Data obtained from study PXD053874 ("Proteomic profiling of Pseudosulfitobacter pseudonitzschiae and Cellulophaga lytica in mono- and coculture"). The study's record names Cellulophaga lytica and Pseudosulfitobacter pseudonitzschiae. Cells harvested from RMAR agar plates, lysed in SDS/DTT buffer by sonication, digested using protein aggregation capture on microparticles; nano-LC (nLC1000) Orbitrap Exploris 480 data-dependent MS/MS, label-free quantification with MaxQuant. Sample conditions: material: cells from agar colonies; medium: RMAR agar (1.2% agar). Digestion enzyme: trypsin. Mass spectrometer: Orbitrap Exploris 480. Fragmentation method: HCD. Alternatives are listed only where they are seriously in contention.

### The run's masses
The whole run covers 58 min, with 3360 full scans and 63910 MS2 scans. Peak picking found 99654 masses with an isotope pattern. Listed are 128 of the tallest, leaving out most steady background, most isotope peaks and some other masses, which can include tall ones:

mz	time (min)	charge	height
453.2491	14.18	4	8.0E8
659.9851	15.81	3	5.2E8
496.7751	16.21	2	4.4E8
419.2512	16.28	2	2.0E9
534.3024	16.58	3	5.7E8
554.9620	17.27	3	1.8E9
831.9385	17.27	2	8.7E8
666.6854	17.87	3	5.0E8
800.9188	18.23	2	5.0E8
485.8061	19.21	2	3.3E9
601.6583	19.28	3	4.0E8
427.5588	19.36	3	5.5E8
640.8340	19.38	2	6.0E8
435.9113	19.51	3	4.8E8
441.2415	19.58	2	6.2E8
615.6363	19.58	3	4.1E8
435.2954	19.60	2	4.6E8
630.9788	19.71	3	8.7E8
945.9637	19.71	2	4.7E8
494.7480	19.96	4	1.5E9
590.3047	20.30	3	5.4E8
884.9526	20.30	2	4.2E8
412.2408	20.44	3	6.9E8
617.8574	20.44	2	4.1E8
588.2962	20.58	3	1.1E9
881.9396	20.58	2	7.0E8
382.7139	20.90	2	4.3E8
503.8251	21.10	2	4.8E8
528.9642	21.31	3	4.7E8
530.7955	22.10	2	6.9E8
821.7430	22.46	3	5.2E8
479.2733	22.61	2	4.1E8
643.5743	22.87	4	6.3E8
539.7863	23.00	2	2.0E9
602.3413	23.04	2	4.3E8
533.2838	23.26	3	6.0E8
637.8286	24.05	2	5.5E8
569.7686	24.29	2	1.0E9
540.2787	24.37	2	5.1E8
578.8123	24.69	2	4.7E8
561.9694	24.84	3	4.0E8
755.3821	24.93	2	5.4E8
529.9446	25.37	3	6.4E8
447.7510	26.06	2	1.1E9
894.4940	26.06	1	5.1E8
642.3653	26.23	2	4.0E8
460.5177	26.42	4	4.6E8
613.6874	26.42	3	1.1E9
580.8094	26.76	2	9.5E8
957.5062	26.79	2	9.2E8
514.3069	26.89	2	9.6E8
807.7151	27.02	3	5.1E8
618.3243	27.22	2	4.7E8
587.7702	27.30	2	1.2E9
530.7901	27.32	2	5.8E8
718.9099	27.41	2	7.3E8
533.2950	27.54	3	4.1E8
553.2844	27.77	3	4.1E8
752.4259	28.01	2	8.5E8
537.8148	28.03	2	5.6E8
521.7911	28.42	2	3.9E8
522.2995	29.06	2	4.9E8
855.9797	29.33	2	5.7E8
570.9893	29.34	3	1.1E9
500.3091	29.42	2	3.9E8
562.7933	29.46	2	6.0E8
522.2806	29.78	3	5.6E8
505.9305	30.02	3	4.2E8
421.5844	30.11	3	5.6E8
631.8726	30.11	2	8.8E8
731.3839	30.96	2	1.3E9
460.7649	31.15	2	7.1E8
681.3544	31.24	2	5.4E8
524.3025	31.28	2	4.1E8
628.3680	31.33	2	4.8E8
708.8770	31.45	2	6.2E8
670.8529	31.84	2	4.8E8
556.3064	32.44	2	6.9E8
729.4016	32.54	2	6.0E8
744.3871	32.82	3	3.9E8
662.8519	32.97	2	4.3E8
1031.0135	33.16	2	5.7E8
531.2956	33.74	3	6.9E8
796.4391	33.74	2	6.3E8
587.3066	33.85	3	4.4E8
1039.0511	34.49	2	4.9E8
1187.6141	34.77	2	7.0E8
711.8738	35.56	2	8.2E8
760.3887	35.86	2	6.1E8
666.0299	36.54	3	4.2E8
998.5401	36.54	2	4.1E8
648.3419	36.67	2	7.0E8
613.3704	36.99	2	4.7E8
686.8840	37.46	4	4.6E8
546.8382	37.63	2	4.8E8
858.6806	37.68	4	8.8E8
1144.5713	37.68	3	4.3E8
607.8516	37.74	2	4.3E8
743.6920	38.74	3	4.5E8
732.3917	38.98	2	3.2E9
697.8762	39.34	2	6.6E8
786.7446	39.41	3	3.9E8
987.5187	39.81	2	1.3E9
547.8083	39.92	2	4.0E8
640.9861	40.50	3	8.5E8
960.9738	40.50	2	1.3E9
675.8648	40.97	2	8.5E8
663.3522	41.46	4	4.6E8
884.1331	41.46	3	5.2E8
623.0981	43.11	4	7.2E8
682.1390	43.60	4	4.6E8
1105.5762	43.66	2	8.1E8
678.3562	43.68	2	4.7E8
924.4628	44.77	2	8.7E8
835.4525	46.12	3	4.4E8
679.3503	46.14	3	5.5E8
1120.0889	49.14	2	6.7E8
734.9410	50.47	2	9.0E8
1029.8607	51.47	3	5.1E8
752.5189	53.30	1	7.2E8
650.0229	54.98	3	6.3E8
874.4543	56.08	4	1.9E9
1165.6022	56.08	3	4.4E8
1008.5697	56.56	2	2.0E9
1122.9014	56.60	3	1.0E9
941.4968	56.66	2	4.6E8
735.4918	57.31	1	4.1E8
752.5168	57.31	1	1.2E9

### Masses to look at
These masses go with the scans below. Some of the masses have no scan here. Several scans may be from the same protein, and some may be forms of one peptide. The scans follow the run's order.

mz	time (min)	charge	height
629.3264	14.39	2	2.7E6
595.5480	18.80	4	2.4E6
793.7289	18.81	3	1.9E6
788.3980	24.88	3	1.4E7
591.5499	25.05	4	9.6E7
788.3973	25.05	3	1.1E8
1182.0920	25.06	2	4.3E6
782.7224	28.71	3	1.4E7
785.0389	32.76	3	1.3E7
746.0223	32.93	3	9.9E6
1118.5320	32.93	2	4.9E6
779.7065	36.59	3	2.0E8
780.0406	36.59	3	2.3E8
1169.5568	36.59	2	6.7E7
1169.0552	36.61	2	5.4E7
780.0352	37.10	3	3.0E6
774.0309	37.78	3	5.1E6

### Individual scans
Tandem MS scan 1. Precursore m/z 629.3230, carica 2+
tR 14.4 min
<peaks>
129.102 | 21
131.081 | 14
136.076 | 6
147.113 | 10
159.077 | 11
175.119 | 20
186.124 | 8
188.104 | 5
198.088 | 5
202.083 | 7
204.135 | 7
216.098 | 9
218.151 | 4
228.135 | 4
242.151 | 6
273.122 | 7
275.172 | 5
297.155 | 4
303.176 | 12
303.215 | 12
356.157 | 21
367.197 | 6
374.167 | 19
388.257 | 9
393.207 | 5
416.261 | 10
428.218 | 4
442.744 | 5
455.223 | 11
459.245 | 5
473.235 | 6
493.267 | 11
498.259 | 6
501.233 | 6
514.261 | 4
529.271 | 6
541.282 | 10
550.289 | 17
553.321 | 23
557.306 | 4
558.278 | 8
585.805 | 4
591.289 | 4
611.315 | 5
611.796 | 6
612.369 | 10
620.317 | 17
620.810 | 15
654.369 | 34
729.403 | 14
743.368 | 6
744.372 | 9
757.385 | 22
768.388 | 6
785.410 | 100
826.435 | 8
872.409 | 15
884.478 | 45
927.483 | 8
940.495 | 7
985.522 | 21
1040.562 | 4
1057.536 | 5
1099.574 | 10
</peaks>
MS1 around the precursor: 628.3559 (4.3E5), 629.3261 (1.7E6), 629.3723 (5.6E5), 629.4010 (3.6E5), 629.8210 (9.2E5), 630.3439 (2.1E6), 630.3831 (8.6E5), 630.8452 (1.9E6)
Call: SANTVMTHIQR
Conf.: 0.99
Protein: RagB/SusD domain-containing protein (Celly_2490, F0RI26)
Fragment matches: 131.081 a2 | 159.077 b2 | 175.119 y1 | 188.104 internal NT-CO | 198.088 internal NT-H2O | 216.098 internal NT | 242.151 internal IQ | 273.122 b3 | 303.176 y2 | 356.157 b4-H2O | 374.167 b4 | 393.207 y6++ | 416.261 y3 | 442.744 y7++ | 455.223 b5-H2O | 473.235 b5 | 493.267 y8++ | 541.282 y9-H2O++ | 550.289 y9++ | 553.321 y4 | 585.805 y10++ | 620.317 parent-H2O++ | 620.810 parent-NH3++ | 654.369 y5 | 768.388 y6-NH3 | 785.410 y6 | 884.478 y7 | 985.522 y8 | 1099.574 y9

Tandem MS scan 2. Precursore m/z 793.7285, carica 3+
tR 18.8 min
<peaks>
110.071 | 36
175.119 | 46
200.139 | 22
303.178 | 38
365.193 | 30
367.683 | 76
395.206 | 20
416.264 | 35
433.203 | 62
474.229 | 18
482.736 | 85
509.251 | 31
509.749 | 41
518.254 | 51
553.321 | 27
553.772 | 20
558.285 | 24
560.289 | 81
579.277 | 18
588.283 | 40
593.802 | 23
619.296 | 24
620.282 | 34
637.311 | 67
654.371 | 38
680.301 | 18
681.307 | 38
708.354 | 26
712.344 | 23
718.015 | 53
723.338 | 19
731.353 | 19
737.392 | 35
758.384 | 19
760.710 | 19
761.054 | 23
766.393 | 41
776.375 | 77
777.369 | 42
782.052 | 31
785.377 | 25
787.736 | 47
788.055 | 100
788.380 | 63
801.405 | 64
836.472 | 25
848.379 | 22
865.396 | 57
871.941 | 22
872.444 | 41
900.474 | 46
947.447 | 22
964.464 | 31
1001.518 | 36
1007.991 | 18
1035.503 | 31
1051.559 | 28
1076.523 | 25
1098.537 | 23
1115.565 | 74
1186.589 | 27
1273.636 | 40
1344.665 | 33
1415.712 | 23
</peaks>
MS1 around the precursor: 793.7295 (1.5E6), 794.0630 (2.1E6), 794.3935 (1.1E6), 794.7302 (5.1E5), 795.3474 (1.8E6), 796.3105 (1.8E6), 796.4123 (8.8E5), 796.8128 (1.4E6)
Compared with scan 1, this peptide measures about 1121.53 Da heavier. The peaks in common include that scan's y1, y2, y3, y4 and y5.
Call: QVHGSQPMVAASANTVM[Oxidation]THIQR
Conf.: 0.99
Protein: RagB/SusD domain-containing protein (Celly_2490, F0RI26)
Fragment matches: 110.071 immonium H | 175.119 y1 | 200.139 a2 | 303.178 y2 | 365.193 b3 | 367.683 b7++ | 416.264 y3 | 433.203 b8++ | 474.229 b9-NH3++ | 482.736 b9++ | 509.251 b5 | 509.749 b10-NH3++ | 518.254 b10++ | 553.321 y4 | 553.772 b11++ | 558.285 y9++ | 588.283 b12-H2O++ | 593.802 y10++ | 619.296 b6-H2O | 620.282 b6-NH3 | 637.311 b6 | 654.371 y5 | 681.307 b14-NH3++ | 708.354 y13++ | 718.015 y20+++ | 731.353 b15-H2O++ | 788.055 parent-NH3+++ | 801.405 y6 | 836.472 y7-CH4SO | 848.379 b8-NH3 | 865.396 b8 | 871.941 y16++ | 872.444 y16++ iso1 | 900.474 y7 | 947.447 b9-NH3 | 964.464 b9 | 1001.518 y8 | 1007.991 y19++ | 1035.503 b10 | 1051.559 y9-CH4SO | 1076.523 y20++ | 1098.537 y9-NH3 | 1115.565 y9 | 1186.589 y10 | 1273.636 y11 | 1344.665 y12 | 1415.712 y13

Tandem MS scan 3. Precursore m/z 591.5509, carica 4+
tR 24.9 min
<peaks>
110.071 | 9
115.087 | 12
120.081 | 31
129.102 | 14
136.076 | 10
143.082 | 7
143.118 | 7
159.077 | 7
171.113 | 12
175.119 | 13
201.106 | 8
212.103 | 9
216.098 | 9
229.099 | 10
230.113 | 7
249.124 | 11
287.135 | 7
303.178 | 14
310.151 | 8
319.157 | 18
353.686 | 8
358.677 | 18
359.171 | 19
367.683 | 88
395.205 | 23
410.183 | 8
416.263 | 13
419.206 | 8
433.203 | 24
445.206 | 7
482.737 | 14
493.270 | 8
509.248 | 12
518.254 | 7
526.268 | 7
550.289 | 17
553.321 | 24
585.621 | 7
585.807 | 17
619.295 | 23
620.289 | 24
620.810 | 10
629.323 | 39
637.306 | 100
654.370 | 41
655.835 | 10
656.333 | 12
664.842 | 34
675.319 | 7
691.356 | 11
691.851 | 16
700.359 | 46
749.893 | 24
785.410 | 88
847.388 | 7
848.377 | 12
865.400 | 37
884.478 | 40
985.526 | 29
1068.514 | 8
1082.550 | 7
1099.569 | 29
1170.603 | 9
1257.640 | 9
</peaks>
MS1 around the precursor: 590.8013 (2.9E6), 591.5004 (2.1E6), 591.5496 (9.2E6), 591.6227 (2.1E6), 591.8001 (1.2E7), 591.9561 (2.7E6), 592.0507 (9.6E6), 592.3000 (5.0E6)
Compared with scan 2, the neutral mass is about 15.99 Da lighter. Shared peaks include scan 2's b8++, b9++, b10++, y1, y2, y3, y4 and y5. Shifted by that mass, divided by the ion's charge: scan 2's y6 to 785.410, y7 to 884.478, y8 to 985.526, y9 to 1099.569, y9++ to 550.289.
Call: QVHGSQPMVAASANTVMTHIQR
Conf.: 0.99
Protein: RagB/SusD domain-containing protein (Celly_2490, F0RI26)
Fragment matches: 110.071 immonium H | 115.087 internal AA-CO | 143.082 internal AA | 143.118 internal VA-CO | 159.077 internal AS | 171.113 internal VA | 175.119 y1 | 201.106 internal PM-CO | 212.103 internal AAS-H2O | 216.098 internal SQ | 229.099 internal PM | 230.113 internal AAS | 287.135 internal ANT | 303.178 y2 | 310.151 b6-H2O++ | 319.157 b6++ | 358.677 b7-H2O++ | 359.171 b7-NH3++ | 367.683 b7++ | 416.263 y3 | 433.203 b8++ | 482.737 b9++ | 493.270 y8++ | 509.248 b5 | 518.254 b10++ | 550.289 y9++ | 553.321 y4 | 585.807 y10++ | 619.295 b6-H2O | 620.810 y11-NH3++ | 629.323 y11++ | 637.306 b6 | 654.370 y5 | 655.835 y12-H2O++ | 656.333 y12-NH3++ | 664.842 y12++ | 691.356 y13-H2O++ | 691.851 y13-NH3++ | 700.359 y13++ | 749.893 y14++ | 785.410 y6 | 847.388 b8-H2O | 848.377 b8-NH3 | 865.400 b8 | 884.478 y7 | 985.526 y8 | 1082.550 y9-NH3 | 1099.569 y9 | 1170.603 y10 | 1257.640 y11

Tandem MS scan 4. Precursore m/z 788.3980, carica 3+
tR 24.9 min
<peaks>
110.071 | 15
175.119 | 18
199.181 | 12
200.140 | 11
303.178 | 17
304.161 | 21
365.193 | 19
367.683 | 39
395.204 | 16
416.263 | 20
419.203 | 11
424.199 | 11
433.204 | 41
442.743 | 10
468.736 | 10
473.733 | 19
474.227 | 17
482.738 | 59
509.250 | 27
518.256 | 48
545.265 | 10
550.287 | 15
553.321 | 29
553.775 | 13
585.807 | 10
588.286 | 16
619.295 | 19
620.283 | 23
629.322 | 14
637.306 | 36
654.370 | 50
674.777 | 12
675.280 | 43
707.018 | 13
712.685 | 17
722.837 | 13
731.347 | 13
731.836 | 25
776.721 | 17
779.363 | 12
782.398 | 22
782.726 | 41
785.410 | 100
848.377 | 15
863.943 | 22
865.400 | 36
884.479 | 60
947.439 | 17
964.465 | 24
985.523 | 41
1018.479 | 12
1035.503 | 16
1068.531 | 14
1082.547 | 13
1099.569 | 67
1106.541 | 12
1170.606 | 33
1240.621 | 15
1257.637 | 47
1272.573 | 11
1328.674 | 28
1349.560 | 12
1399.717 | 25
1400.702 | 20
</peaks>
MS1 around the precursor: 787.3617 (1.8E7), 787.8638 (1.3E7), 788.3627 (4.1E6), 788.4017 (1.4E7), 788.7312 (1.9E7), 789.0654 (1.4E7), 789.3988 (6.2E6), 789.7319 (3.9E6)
Same neutral mass as scan 3, in a different charge state and at about the same time. Shared peaks include that scan's y7, y8, y9, y9++, y10, y10++, y11 and y11++.
Call: QVHGSQPMVAASANTVMTHIQR
Conf.: 0.99
Protein: RagB/SusD domain-containing protein (Celly_2490, F0RI26)
Fragment matches: 110.071 immonium H | 175.119 y1 | 200.140 a2 | 303.178 y2 | 365.193 b3 | 367.683 b7++ | 416.263 y3 | 424.199 b8-H2O++ | 433.204 b8++ | 442.743 y7++ | 473.733 b9-H2O++ | 474.227 b9-NH3++ | 482.738 b9++ | 509.250 b5 | 518.256 b10++ | 545.265 b11-NH3++ | 550.287 y9++ | 553.321 y4 | 553.775 b11++ | 585.807 y10++ | 588.286 b12-H2O++ | 619.295 b6-H2O | 620.283 b6-NH3 | 629.322 y11++ | 637.306 b6 | 654.370 y5 | 712.685 y20+++ | 731.347 b15-H2O++ | 731.836 b15-NH3++ | 782.398 parent-H2O+++ | 782.726 parent-NH3+++ | 785.410 y6 | 848.377 b8-NH3 | 863.943 y16++ | 865.400 b8 | 884.479 y7 | 947.439 b9-NH3 | 964.465 b9 | 985.523 y8 | 1018.479 b10-NH3 | 1035.503 b10 | 1068.531 y20++ | 1082.547 y9-NH3 | 1099.569 y9 | 1106.541 b11 | 1170.606 y10 | 1240.621 y11-NH3 | 1257.637 y11 | 1328.674 y12 | 1399.717 y13

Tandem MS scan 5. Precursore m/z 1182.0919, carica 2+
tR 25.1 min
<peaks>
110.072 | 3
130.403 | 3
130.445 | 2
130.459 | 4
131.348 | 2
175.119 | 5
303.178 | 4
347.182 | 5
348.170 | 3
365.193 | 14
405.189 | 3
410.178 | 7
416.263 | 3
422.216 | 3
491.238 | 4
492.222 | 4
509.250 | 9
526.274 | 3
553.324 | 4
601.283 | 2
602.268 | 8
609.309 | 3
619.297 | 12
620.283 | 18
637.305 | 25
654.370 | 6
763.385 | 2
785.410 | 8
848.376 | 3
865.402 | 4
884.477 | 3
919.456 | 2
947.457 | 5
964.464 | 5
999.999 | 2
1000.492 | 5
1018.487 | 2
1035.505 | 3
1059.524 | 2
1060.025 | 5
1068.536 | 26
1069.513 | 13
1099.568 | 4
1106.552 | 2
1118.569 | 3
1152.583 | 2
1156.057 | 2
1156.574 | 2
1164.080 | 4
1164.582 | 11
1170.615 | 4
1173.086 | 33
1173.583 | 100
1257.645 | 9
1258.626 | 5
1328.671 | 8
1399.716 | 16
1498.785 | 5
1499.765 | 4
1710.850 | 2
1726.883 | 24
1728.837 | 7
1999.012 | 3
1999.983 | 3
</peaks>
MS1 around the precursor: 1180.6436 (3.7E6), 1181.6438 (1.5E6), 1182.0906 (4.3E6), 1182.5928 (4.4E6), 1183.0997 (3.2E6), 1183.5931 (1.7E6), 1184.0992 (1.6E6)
The same neutral mass as scan 4, in a different charge state and at about the same time. The peaks in common include scan 4's y6, y7, y9, y10, y11, y12, y13 and y20++.
Call: QVHGSQPMVAASANTVMTHIQR
Conf.: 0.99
Protein: RagB/SusD domain-containing protein (Celly_2490, F0RI26)
Fragment matches: 110.072 immonium H | 175.119 y1 | 303.178 y2 | 347.182 b3-H2O | 348.170 b3-NH3 | 365.193 b3 | 405.189 b4-NH3 | 410.178 internal HGSQ | 416.263 y3 | 422.216 b4 | 491.238 b5-H2O | 492.222 b5-NH3 | 509.250 b5 | 553.324 y4 | 609.309 a6 | 619.297 b6-H2O | 620.283 b6-NH3 | 637.305 b6 | 654.370 y5 | 785.410 y6 | 848.376 b8-NH3 | 865.402 b8 | 884.477 y7 | 919.456 y17-NH3++ | 947.457 b9-NH3 | 964.464 b9 | 999.999 y19++ | 1018.487 b10-NH3 | 1035.505 b10 | 1059.524 y20-H2O++ | 1060.025 y20-NH3++ | 1068.536 y20++ | 1099.568 y9 | 1106.552 b11 | 1152.583 y10-H2O | 1170.615 y10 | 1173.086 parent-H2O++ | 1173.583 parent-NH3++ | 1257.645 y11 | 1328.671 y12 | 1399.716 y13 | 1498.785 y14 | 1726.883 y16 | 1999.012 y19

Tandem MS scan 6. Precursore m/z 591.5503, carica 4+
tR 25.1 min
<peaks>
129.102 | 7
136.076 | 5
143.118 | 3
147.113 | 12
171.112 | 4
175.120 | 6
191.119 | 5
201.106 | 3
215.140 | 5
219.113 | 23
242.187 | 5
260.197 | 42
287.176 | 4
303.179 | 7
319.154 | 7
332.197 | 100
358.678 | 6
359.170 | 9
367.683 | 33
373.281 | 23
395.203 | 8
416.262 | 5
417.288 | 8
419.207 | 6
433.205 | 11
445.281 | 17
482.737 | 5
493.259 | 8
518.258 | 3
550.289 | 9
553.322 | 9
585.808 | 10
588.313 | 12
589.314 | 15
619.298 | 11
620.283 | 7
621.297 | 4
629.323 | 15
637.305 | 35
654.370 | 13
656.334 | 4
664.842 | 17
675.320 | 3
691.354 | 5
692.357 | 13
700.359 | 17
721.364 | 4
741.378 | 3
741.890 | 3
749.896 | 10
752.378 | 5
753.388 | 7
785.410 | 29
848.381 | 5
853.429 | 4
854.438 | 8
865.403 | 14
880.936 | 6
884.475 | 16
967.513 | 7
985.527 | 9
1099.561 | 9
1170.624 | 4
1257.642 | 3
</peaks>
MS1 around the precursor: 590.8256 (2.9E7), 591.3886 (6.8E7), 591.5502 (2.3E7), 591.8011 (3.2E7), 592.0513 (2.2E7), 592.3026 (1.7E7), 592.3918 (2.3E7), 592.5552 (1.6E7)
The same neutral mass as scan 4, in a different charge state and at about the same time. Recurring here: scan 4's y6, y7, y8, y9, y9++, y10++, y11 and y11++.
Call: QVHGSQPMVAASANTVMTHIQR
Conf.: 0.99
Protein: RagB/SusD domain-containing protein (Celly_2490, F0RI26)
Fragment matches: 143.118 internal VA-CO | 171.112 internal VA | 175.120 y1 | 303.179 y2 | 319.154 b6++ | 358.678 b7-H2O++ | 359.170 b7-NH3++ | 367.683 b7++ | 416.262 y3 | 433.205 b8++ | 482.737 b9++ | 518.258 b10++ | 550.289 y9++ | 553.322 y4 | 585.808 y10++ | 619.298 b6-H2O | 620.283 b6-NH3 | 629.323 y11++ | 637.305 b6 | 654.370 y5 | 656.334 y12-NH3++ | 664.842 y12++ | 691.354 y13-H2O++ | 700.359 y13++ | 741.378 y14-NH3++ | 749.896 y14++ | 785.410 y6 | 848.381 b8-NH3 | 865.403 b8 | 884.475 y7 | 967.513 y8-H2O | 985.527 y8 | 1099.561 y9 | 1257.642 y11

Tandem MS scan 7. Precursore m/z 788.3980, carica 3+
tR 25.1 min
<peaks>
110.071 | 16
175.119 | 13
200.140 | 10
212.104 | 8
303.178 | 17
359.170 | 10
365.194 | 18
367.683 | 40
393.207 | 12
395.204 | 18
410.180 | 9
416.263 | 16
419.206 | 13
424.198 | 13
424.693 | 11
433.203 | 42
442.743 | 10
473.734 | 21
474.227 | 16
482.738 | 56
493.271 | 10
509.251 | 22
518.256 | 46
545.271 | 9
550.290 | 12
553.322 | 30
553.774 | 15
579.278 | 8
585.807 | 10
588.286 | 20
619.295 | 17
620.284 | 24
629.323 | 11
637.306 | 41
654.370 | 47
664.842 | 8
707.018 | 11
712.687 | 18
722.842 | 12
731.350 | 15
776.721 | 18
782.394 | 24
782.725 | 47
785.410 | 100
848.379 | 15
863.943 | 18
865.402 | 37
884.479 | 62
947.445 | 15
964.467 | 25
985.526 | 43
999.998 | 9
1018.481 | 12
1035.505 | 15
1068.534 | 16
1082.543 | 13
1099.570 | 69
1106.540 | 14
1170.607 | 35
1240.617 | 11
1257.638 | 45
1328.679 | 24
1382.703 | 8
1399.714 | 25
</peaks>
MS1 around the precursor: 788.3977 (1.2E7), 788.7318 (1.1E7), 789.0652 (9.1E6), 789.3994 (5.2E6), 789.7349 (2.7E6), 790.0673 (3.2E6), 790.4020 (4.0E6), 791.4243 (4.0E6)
The same precursor as scan 4 and at about the same time. Shared peaks include scan 4's y10++, y11, y11++, y12, y13, y16++, y20++ and y20+++.
Call: QVHGSQPMVAASANTVMTHIQR
Conf.: 0.99
Protein: RagB/SusD domain-containing protein (Celly_2490, F0RI26)
Fragment matches: 110.071 immonium H | 175.119 y1 | 200.140 a2 | 303.178 y2 | 359.170 b7-NH3++ | 365.194 b3 | 367.683 b7++ | 393.207 y6++ | 410.180 internal HGSQ | 416.263 y3 | 424.198 b8-H2O++ | 424.693 b8-NH3++ | 433.203 b8++ | 442.743 y7++ | 473.734 b9-H2O++ | 474.227 b9-NH3++ | 482.738 b9++ | 493.271 y8++ | 509.251 b5 | 518.256 b10++ | 550.290 y9++ | 553.322 y4 | 553.774 b11++ | 585.807 y10++ | 588.286 b12-H2O++ | 619.295 b6-H2O | 620.284 b6-NH3 | 629.323 y11++ | 637.306 b6 | 654.370 y5 | 664.842 y12++ | 712.687 y20+++ | 731.350 b15-H2O++ | 782.394 parent-H2O+++ | 782.725 parent-NH3+++ | 785.410 y6 | 848.379 b8-NH3 | 863.943 y16++ | 865.402 b8 | 884.479 y7 | 947.445 b9-NH3 | 964.467 b9 | 985.526 y8 | 999.998 y19++ | 1018.481 b10-NH3 | 1035.505 b10 | 1068.534 y20++ | 1082.543 y9-NH3 | 1099.570 y9 | 1106.540 b11 | 1170.607 y10 | 1240.617 y11-NH3 | 1257.638 y11 | 1328.679 y12 | 1399.714 y13

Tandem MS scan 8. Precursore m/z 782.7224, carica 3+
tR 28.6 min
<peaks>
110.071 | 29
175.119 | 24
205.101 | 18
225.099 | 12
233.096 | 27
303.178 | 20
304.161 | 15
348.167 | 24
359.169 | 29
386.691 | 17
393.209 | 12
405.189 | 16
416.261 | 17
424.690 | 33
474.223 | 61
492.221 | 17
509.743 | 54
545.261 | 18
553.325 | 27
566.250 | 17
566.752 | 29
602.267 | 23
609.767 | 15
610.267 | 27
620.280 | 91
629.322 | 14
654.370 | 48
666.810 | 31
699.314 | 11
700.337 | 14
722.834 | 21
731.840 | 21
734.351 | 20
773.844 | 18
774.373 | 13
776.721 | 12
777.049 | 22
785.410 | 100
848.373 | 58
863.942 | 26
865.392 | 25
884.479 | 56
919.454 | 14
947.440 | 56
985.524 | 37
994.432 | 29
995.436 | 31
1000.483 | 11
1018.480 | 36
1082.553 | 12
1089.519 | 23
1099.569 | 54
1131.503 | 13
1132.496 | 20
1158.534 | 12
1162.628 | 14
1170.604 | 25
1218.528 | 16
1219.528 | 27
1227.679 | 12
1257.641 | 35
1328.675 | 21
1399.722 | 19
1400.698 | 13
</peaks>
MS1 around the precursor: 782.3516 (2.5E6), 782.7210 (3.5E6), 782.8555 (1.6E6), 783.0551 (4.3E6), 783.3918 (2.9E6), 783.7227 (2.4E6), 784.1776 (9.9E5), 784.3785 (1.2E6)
Compared with scan 5, the neutral mass is about 17.02 Da lighter. Recurring here: scan 5's y5, y6, y7, y9, y10, y11, y12 and y13. Shifted by that mass: that scan's b3 to 348.167, b4 to 405.189, b5 to 492.221, b6 to 620.280, b8 to 848.373.
Call: [Gln->pyro-Glu]-QVHGSQPMVAASANTVMTHIQR
Conf.: 0.99
Protein: RagB/SusD domain-containing protein (Celly_2490, F0RI26)
Fragment matches: 110.071 immonium H | 175.119 y1 | 303.178 y2 | 348.167 b3 | 359.169 b7++ | 393.209 y6++ | 405.189 b4 | 416.261 y3 | 424.690 b8++ | 474.223 b9++ | 492.221 b5 | 509.743 b10++ | 545.261 b11++ | 553.325 y4 | 602.267 b6-H2O | 620.280 b6 | 629.322 y11++ | 654.370 y5 | 722.834 b15-H2O++ | 731.840 b15++ | 776.721 parent-H2O+++ | 777.049 parent-NH3+++ | 785.410 y6 | 848.373 b8 | 863.942 y16++ | 884.479 y7 | 919.454 y17-NH3++ | 947.440 b9 | 985.524 y8 | 1018.480 b10 | 1082.553 y9-NH3 | 1089.519 b11 | 1099.569 y9 | 1158.534 b12-H2O | 1170.604 y10 | 1257.641 y11 | 1328.675 y12 | 1399.722 y13
Apparently also in the isolation window: TMLSHEMGLMEER/2 at m/z 782.35, with 233.096 b2 | 304.161 y2 | 699.314 b6 | 734.351 y6 | 865.392 y7 | 994.432 y8 | 1131.503 b10 | 1218.528 y10

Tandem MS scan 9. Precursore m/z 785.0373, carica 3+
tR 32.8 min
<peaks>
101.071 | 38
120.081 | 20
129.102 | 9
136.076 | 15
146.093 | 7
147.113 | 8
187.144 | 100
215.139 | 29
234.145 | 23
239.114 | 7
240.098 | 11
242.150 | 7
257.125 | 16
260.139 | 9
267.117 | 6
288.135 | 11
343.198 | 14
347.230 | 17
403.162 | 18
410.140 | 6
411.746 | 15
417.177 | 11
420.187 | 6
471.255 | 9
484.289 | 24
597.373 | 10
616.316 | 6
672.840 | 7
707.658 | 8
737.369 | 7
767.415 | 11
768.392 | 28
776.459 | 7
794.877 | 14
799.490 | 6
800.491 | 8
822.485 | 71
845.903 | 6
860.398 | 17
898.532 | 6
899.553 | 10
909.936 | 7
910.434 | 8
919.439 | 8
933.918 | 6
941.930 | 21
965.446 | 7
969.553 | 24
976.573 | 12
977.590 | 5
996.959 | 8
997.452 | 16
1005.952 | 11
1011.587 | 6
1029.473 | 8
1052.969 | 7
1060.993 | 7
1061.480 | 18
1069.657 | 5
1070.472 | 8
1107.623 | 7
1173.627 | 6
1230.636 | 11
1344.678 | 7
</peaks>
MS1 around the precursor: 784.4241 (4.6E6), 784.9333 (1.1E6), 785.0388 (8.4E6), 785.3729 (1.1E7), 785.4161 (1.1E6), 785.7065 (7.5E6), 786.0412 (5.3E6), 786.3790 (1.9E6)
Call: TLQQYMDENGGM[Oxidation]FPQLHISK
Conf.: 0.99
Protein: RagB/SusD domain-containing protein (Celly_2490, F0RI26)
Fragment matches: 101.071 immonium Q | 120.081 immonium F | 129.102 y1-H2O | 136.076 immonium Y | 147.113 y1 | 187.144 a2 | 215.139 b2 | 234.145 y2 | 242.150 internal LQ | 257.125 internal QQ | 343.198 b3 | 347.230 y3 | 410.140 internal YMD | 411.746 y7++ | 420.187 internal QQY | 471.255 b4 | 484.289 y4 | 597.373 y5 | 616.316 b5-H2O | 672.840 y12++ | 737.369 y13++ | 794.877 y14++ | 822.485 y7 | 860.398 y15++ | 941.930 y16++ | 969.553 y8 | 996.959 y17-H2O++ | 997.452 y17-NH3++ | 1005.952 y17++ | 1061.480 y18-NH3++ | 1230.636 y11 | 1344.678 y12

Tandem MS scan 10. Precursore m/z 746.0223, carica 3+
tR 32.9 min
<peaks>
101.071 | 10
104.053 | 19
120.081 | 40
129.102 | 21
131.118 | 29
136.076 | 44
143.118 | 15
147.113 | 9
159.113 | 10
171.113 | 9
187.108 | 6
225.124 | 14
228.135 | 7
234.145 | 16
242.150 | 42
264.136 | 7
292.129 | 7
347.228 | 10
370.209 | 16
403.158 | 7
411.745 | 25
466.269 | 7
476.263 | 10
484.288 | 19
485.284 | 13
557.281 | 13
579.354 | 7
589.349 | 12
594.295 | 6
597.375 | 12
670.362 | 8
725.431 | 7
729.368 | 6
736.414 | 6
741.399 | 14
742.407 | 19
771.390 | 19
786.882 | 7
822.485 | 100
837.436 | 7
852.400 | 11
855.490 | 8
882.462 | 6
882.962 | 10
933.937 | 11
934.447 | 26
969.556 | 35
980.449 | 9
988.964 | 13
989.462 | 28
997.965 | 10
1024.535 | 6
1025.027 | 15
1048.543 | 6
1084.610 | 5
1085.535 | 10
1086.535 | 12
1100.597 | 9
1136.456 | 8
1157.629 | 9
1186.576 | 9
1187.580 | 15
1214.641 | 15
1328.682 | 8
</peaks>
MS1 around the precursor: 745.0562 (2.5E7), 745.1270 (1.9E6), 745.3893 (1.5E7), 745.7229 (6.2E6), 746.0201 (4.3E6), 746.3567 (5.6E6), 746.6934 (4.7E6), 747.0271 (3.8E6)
Against scan 9, this peptide measures about 117.05 Da lighter. Recurring here: scan 9's y1, y2, y3, y4, y5, y7, y7++ and y8.
Call: LQQYMDENGGMFPQLHISK
Conf.: 0.99
Protein: RagB/SusD domain-containing protein (Celly_2490, F0RI26)
Fragment matches: 101.071 immonium Q | 104.053 immonium M | 120.081 immonium F | 129.102 y1-H2O | 136.076 immonium Y | 147.113 y1 | 225.124 b2-NH3 | 234.145 y2 | 242.150 b2 | 264.136 internal QY-CO | 292.129 internal QY | 347.228 y3 | 370.209 b3 | 411.745 y7++ | 476.263 internal PQLH | 484.288 y4 | 485.284 y8++ | 579.354 y5-H2O | 589.349 internal PQLHI | 597.375 y5 | 725.431 y6 | 729.368 y13++ | 786.882 y14++ | 822.485 y7 | 852.400 y15++ | 933.937 y16++ | 969.556 y8 | 988.964 y17-H2O++ | 989.462 y17-NH3++ | 997.965 y17++ | 1100.597 y9 | 1136.456 b10 | 1157.629 y10 | 1214.641 y11 | 1328.682 y12

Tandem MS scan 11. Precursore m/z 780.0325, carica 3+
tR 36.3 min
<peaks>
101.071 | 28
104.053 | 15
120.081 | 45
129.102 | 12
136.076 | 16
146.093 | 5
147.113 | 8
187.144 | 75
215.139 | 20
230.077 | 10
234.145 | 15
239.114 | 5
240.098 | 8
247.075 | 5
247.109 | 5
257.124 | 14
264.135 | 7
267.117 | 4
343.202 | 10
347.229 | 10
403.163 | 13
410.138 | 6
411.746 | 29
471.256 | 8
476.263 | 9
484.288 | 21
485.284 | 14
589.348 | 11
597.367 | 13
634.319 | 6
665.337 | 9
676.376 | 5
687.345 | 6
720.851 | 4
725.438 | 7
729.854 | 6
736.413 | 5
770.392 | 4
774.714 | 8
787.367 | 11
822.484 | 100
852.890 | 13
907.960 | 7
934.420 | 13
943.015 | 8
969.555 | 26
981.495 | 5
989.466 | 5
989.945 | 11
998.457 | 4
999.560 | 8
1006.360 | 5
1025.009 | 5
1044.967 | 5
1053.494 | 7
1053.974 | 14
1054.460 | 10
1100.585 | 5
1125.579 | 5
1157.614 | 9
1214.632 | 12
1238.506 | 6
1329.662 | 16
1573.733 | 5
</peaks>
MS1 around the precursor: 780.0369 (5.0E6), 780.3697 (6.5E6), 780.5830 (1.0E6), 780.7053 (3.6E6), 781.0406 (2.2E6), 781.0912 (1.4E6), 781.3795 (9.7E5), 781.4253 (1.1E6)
Relative to scan 9, this peptide measures about 15.01 Da lighter. The peaks in common include scan 9's y1, y2, y3, y4, y5, y7, y7++ and y8. Moved by the same mass, divided by the ion's charge: that scan's y12 to 1329.662, y12++ to 665.337, y13++ to 729.854, y14++ to 787.367, y15++ to 852.890.
Call: TLQQYMDEN[Deamidated]GGMFPQLHISK
Conf.: 0.99
Protein: RagB/SusD domain-containing protein (Celly_2490, F0RI26)
Fragment matches: 101.071 immonium Q | 104.053 immonium M | 120.081 immonium F | 129.102 y1-H2O | 136.076 immonium Y | 147.113 y1 | 187.144 a2 | 215.139 b2 | 230.077 internal N[Deamidated]GG | 234.145 y2 | 247.075 internal MD | 257.124 internal QQ | 343.202 b3 | 347.229 y3 | 410.138 internal YMD | 411.746 y7++ | 471.256 b4 | 476.263 internal PQLH | 484.288 y4 | 485.284 y8++ | 589.348 internal PQLHI | 597.367 y5 | 634.319 b5 | 665.337 y12++ | 676.376 internal PQLHIS | 720.851 y13-H2O++ | 725.438 y6 | 729.854 y13++ | 787.367 y14++ | 822.484 y7 | 852.890 y15++ | 934.420 y16++ | 969.555 y8 | 989.945 y17-NH3++ | 998.457 y17++ | 1053.974 y18-NH3++ | 1100.585 y9 | 1157.614 y10 | 1214.632 y11 | 1238.506 b11 | 1329.662 y12 | 1573.733 y14

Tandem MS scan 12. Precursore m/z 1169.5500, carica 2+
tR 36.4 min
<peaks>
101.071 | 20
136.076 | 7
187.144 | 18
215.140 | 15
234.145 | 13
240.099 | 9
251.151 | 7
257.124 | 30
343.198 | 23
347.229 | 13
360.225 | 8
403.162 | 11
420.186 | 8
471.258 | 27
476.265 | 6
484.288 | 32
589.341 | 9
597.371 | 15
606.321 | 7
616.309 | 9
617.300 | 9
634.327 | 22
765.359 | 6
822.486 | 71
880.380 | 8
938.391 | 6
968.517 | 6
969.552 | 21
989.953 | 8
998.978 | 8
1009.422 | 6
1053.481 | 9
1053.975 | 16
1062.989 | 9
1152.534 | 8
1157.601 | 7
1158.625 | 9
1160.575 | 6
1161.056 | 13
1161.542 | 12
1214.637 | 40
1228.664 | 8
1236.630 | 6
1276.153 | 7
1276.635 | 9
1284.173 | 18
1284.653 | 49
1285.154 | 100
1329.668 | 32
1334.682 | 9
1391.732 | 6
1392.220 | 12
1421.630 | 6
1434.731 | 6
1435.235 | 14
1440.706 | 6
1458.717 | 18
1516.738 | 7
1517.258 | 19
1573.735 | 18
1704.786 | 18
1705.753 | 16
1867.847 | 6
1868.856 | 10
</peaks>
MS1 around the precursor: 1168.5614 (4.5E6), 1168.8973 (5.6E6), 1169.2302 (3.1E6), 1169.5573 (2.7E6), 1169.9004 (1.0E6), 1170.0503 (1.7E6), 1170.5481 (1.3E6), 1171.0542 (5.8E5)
Same neutral mass as scan 11, in a different charge state and at about the same time. Recurring here: scan 11's y4, y5, y7, y8, y10, y11, y12 and y14.
Call: TLQQYMDEN[Deamidated]GGMFPQLHISK
Conf.: 0.99
Protein: RagB/SusD domain-containing protein (Celly_2490, F0RI26)
Fragment matches: 101.071 immonium Q | 136.076 immonium Y | 187.144 a2 | 215.140 b2 | 234.145 y2 | 251.151 internal LH | 257.124 internal QQ | 343.198 b3 | 347.229 y3 | 420.186 internal QQY | 471.258 b4 | 476.265 internal PQLH | 484.288 y4 | 597.371 y5 | 606.321 a5 | 616.309 b5-H2O | 617.300 b5-NH3 | 634.327 b5 | 765.359 b6 | 822.486 y7 | 880.380 b7 | 969.552 y8 | 989.953 y17-NH3++ | 1009.422 b8 | 1053.481 y18-H2O++ | 1053.975 y18-NH3++ | 1157.601 y10 | 1214.637 y11 | 1329.668 y12 | 1440.706 y13-H2O | 1458.717 y13 | 1573.735 y14 | 1704.786 y15 | 1867.847 y16 | 1868.856 y16 iso1

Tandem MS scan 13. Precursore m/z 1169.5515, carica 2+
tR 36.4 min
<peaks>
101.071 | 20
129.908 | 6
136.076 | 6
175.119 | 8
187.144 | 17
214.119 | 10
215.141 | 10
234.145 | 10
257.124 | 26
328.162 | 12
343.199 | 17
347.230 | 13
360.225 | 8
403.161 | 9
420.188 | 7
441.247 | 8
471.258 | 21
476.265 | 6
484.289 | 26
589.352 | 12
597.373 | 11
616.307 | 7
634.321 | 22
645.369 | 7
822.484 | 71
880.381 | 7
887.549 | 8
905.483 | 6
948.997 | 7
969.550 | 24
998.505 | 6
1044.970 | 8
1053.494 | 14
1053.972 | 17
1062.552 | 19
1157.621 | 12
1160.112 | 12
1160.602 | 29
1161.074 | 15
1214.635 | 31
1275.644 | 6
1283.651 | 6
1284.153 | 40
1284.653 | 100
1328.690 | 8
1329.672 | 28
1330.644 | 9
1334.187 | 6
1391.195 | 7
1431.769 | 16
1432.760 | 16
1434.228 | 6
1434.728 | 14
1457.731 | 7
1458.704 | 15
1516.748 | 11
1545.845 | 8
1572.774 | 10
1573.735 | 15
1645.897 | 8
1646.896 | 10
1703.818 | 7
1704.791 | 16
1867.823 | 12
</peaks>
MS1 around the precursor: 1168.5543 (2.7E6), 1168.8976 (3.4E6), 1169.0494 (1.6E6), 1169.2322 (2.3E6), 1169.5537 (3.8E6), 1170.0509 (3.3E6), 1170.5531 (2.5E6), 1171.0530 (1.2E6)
Same precursor as scan 12 and at about the same time. Recurring here: that scan's y8, y10, y11, y12, y13, y14, y15 and y16.
Call: TLQQYMDEN[Deamidated]GGMFPQLHISK
Conf.: 0.98
Protein: RagB/SusD domain-containing protein (Celly_2490, F0RI26)
Fragment matches: 101.071 immonium Q | 136.076 immonium Y | 187.144 a2 | 215.141 b2 | 234.145 y2 | 257.124 internal QQ | 343.199 b3 | 347.230 y3 | 420.188 internal QQY | 471.258 b4 | 476.265 internal PQLH | 484.289 y4 | 589.352 internal PQLHI | 597.373 y5 | 616.307 b5-H2O | 634.321 b5 | 822.484 y7 | 880.381 b7 | 969.550 y8 | 1053.494 y18-H2O++ | 1053.972 y18-NH3++ | 1157.621 y10 | 1214.635 y11 | 1329.672 y12 | 1458.704 y13 | 1573.735 y14 | 1704.791 y15 | 1867.823 y16

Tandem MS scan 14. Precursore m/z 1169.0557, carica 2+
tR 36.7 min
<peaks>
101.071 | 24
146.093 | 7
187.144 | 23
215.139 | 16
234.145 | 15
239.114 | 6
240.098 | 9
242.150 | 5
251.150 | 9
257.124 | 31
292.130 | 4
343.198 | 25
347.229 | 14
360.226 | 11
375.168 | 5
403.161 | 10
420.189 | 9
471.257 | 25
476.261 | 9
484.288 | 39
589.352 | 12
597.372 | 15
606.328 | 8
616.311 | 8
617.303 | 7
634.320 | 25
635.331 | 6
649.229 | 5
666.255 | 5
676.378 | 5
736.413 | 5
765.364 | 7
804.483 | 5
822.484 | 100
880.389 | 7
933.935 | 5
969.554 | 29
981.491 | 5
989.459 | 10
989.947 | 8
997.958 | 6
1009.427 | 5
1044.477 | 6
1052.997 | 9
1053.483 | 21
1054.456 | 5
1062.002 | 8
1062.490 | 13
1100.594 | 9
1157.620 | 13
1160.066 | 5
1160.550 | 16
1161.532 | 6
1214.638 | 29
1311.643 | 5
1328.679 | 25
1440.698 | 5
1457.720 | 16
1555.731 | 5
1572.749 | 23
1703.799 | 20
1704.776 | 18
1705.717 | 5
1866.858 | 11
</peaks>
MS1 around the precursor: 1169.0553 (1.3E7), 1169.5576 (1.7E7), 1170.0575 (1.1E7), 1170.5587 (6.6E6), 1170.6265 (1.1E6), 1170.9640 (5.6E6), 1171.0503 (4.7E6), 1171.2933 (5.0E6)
Against scan 11, the neutral mass is about 0.98 Da lighter. Shared peaks include that scan's y3, y4, y5, y7, y8, y9, y10 and y11. Shifted by that mass, divided by the ion's charge: scan 11's y12 to 1328.679, y14 to 1572.749, y16++ to 933.935, y17++ to 997.958.
Call: TLQQYMDENGGMFPQLHISK
Conf.: 0.99
Protein: RagB/SusD domain-containing protein (Celly_2490, F0RI26)
Fragment matches: 101.071 immonium Q | 187.144 a2 | 215.139 b2 | 234.145 y2 | 242.150 internal LQ | 251.150 internal LH | 257.124 internal QQ | 292.130 internal QY | 343.198 b3 | 347.229 y3 | 420.189 internal QQY | 471.257 b4 | 476.261 internal PQLH | 484.288 y4 | 597.372 y5 | 606.328 a5 | 616.311 b5-H2O | 634.320 b5 | 676.378 internal PQLHIS | 765.364 b6 | 822.484 y7 | 880.389 b7 | 933.935 y16++ | 969.554 y8 | 997.958 y17++ | 1009.427 b8 | 1053.483 y18-NH3++ | 1100.594 y9 | 1157.620 y10 | 1160.550 parent-NH3++ | 1214.638 y11 | 1311.643 y12-NH3 | 1328.679 y12 | 1440.698 y13-NH3 | 1457.720 y13 | 1555.731 y14-NH3 | 1572.749 y14 | 1703.799 y15 | 1866.858 y16

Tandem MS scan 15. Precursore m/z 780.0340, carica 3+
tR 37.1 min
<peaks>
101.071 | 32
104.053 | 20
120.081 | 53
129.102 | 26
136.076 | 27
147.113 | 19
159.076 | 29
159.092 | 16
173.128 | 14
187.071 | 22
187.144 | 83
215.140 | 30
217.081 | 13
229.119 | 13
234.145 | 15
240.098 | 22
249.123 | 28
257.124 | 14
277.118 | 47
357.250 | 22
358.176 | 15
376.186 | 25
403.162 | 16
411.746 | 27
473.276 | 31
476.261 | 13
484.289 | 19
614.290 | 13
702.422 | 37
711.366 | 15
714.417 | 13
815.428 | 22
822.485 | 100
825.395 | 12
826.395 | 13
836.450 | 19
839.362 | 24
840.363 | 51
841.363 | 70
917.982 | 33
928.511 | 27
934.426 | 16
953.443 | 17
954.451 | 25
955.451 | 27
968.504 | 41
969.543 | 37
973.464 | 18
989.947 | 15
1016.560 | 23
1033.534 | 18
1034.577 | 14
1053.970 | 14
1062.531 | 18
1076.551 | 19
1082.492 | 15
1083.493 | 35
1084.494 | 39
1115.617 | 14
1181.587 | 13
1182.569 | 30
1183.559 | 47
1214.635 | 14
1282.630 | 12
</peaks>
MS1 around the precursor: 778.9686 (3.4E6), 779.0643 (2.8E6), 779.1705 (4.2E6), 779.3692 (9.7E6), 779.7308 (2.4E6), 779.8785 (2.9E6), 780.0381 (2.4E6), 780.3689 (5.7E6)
The same precursor as scan 11. Shared peaks include that scan's b2, y1, y2, y4, y7, y7++, y11 and y16++.
Call: TLQQYMDEN[Deamidated]GGMFPQLHISK
Conf.: 0.80
Protein: RagB/SusD domain-containing protein (Celly_2490, F0RI26), if the peptide is right
Fragment matches: 101.071 immonium Q | 104.053 immonium M | 120.081 immonium F | 129.102 y1-H2O | 136.076 immonium Y | 147.113 y1 | 187.144 a2 | 215.140 b2 | 234.145 y2 | 411.746 y7++ | 476.261 internal PQLH | 484.289 y4 | 822.485 y7 | 934.426 y16++ | 989.947 y17-NH3++ | 1053.970 y18-NH3++ | 1214.635 y11

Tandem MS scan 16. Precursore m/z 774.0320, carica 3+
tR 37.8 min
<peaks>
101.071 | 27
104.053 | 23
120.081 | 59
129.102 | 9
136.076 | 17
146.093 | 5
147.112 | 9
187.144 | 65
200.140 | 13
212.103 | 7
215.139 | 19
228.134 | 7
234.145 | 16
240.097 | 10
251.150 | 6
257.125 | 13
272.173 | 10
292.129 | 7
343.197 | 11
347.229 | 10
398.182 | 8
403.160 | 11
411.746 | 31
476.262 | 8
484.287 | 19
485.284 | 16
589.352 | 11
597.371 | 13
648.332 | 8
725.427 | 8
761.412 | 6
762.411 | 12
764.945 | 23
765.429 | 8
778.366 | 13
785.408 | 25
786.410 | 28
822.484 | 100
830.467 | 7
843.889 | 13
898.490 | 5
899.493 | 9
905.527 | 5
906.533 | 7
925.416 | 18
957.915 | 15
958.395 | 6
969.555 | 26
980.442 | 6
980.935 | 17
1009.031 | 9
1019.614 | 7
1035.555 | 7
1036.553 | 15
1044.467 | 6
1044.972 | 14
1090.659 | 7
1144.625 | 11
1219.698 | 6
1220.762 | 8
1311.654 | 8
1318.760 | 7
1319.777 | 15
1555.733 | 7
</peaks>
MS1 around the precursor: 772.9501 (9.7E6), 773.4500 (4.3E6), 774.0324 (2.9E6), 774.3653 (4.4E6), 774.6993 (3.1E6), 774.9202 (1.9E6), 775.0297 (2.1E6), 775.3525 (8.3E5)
Relative to scan 14, the neutral mass is about 17.02 Da lighter. Shared peaks include scan 14's b2, b3, y2, y3, y4, y5, y7 and y8. Shifted by that mass, divided by the ion's charge: scan 14's y12 to 1311.654, y14 to 1555.733, y16++ to 925.416.
Call: TLQQYMDEN[Ammonia-loss]GGMFPQLHISK
Conf.: 0.70
Protein: RagB/SusD domain-containing protein (Celly_2490, F0RI26), if the peptide is right
Fragment matches: 101.071 immonium Q | 104.053 immonium M | 120.081 immonium F | 129.102 y1-H2O | 136.076 immonium Y | 147.112 y1 | 187.144 a2 | 215.139 b2 | 234.145 y2 | 251.150 internal LH | 257.125 internal QQ | 292.129 internal QY | 343.197 b3 | 347.229 y3 | 411.746 y7++ | 476.262 internal PQLH | 484.287 y4 | 485.284 y8++ | 597.371 y5 | 725.427 y6 | 778.366 y14++ | 822.484 y7 | 843.889 y15++ | 925.416 y16++ | 969.555 y8 | 980.442 y17-H2O++ | 980.935 y17-NH3++ | 1044.467 y18-H2O++ | 1044.972 y18-NH3++ | 1311.654 y12 | 1555.733 y14

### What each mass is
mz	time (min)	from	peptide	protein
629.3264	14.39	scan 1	SANTVMTHIQR	RagB/SusD domain-containing protein (F0RI26)
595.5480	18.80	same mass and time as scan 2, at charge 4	QVHGSQPMVAASANTVM[Oxidation]THIQR	RagB/SusD domain-containing protein (F0RI26)
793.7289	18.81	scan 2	QVHGSQPMVAASANTVM[Oxidation]THIQR	RagB/SusD domain-containing protein (F0RI26)
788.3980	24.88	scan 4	QVHGSQPMVAASANTVMTHIQR	RagB/SusD domain-containing protein (F0RI26)
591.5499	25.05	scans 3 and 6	QVHGSQPMVAASANTVMTHIQR	RagB/SusD domain-containing protein (F0RI26)
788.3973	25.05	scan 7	QVHGSQPMVAASANTVMTHIQR	RagB/SusD domain-containing protein (F0RI26)
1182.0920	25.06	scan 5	QVHGSQPMVAASANTVMTHIQR	RagB/SusD domain-containing protein (F0RI26)
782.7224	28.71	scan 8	[Gln->pyro-Glu]-QVHGSQPMVAASANTVMTHIQR	RagB/SusD domain-containing protein (F0RI26)
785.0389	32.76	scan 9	TLQQYMDENGGM[Oxidation]FPQLHISK	RagB/SusD domain-containing protein (F0RI26)
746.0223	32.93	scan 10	LQQYMDENGGMFPQLHISK	RagB/SusD domain-containing protein (F0RI26)
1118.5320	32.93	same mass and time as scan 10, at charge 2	LQQYMDENGGMFPQLHISK	RagB/SusD domain-containing protein (F0RI26)
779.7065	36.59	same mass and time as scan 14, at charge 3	TLQQYMDENGGMFPQLHISK	RagB/SusD domain-containing protein (F0RI26)
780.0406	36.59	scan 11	TLQQYMDEN[Deamidated]GGMFPQLHISK	RagB/SusD domain-containing protein (F0RI26)
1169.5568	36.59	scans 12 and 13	TLQQYMDEN[Deamidated]GGMFPQLHISK	RagB/SusD domain-containing protein (F0RI26)
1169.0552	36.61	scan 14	TLQQYMDENGGMFPQLHISK	RagB/SusD domain-containing protein (F0RI26)
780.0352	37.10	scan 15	TLQQYMDEN[Deamidated]GGMFPQLHISK (uncertain)	RagB/SusD domain-containing protein (F0RI26), if the peptide is right
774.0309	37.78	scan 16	TLQQYMDEN[Ammonia-loss]GGMFPQLHISK (uncertain)	RagB/SusD domain-containing protein (F0RI26), if the peptide is right

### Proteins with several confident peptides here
- Scans 1, 2, 3, 4, 5, 6, 7, 8, 9, 10, 11, 12, 13 and 14: 4 peptides of RagB/SusD domain-containing protein (Celly_2490, F0RI26). These scans cover residues 441-482 of its 576 residues. Scans 15 and 16 may belong here too.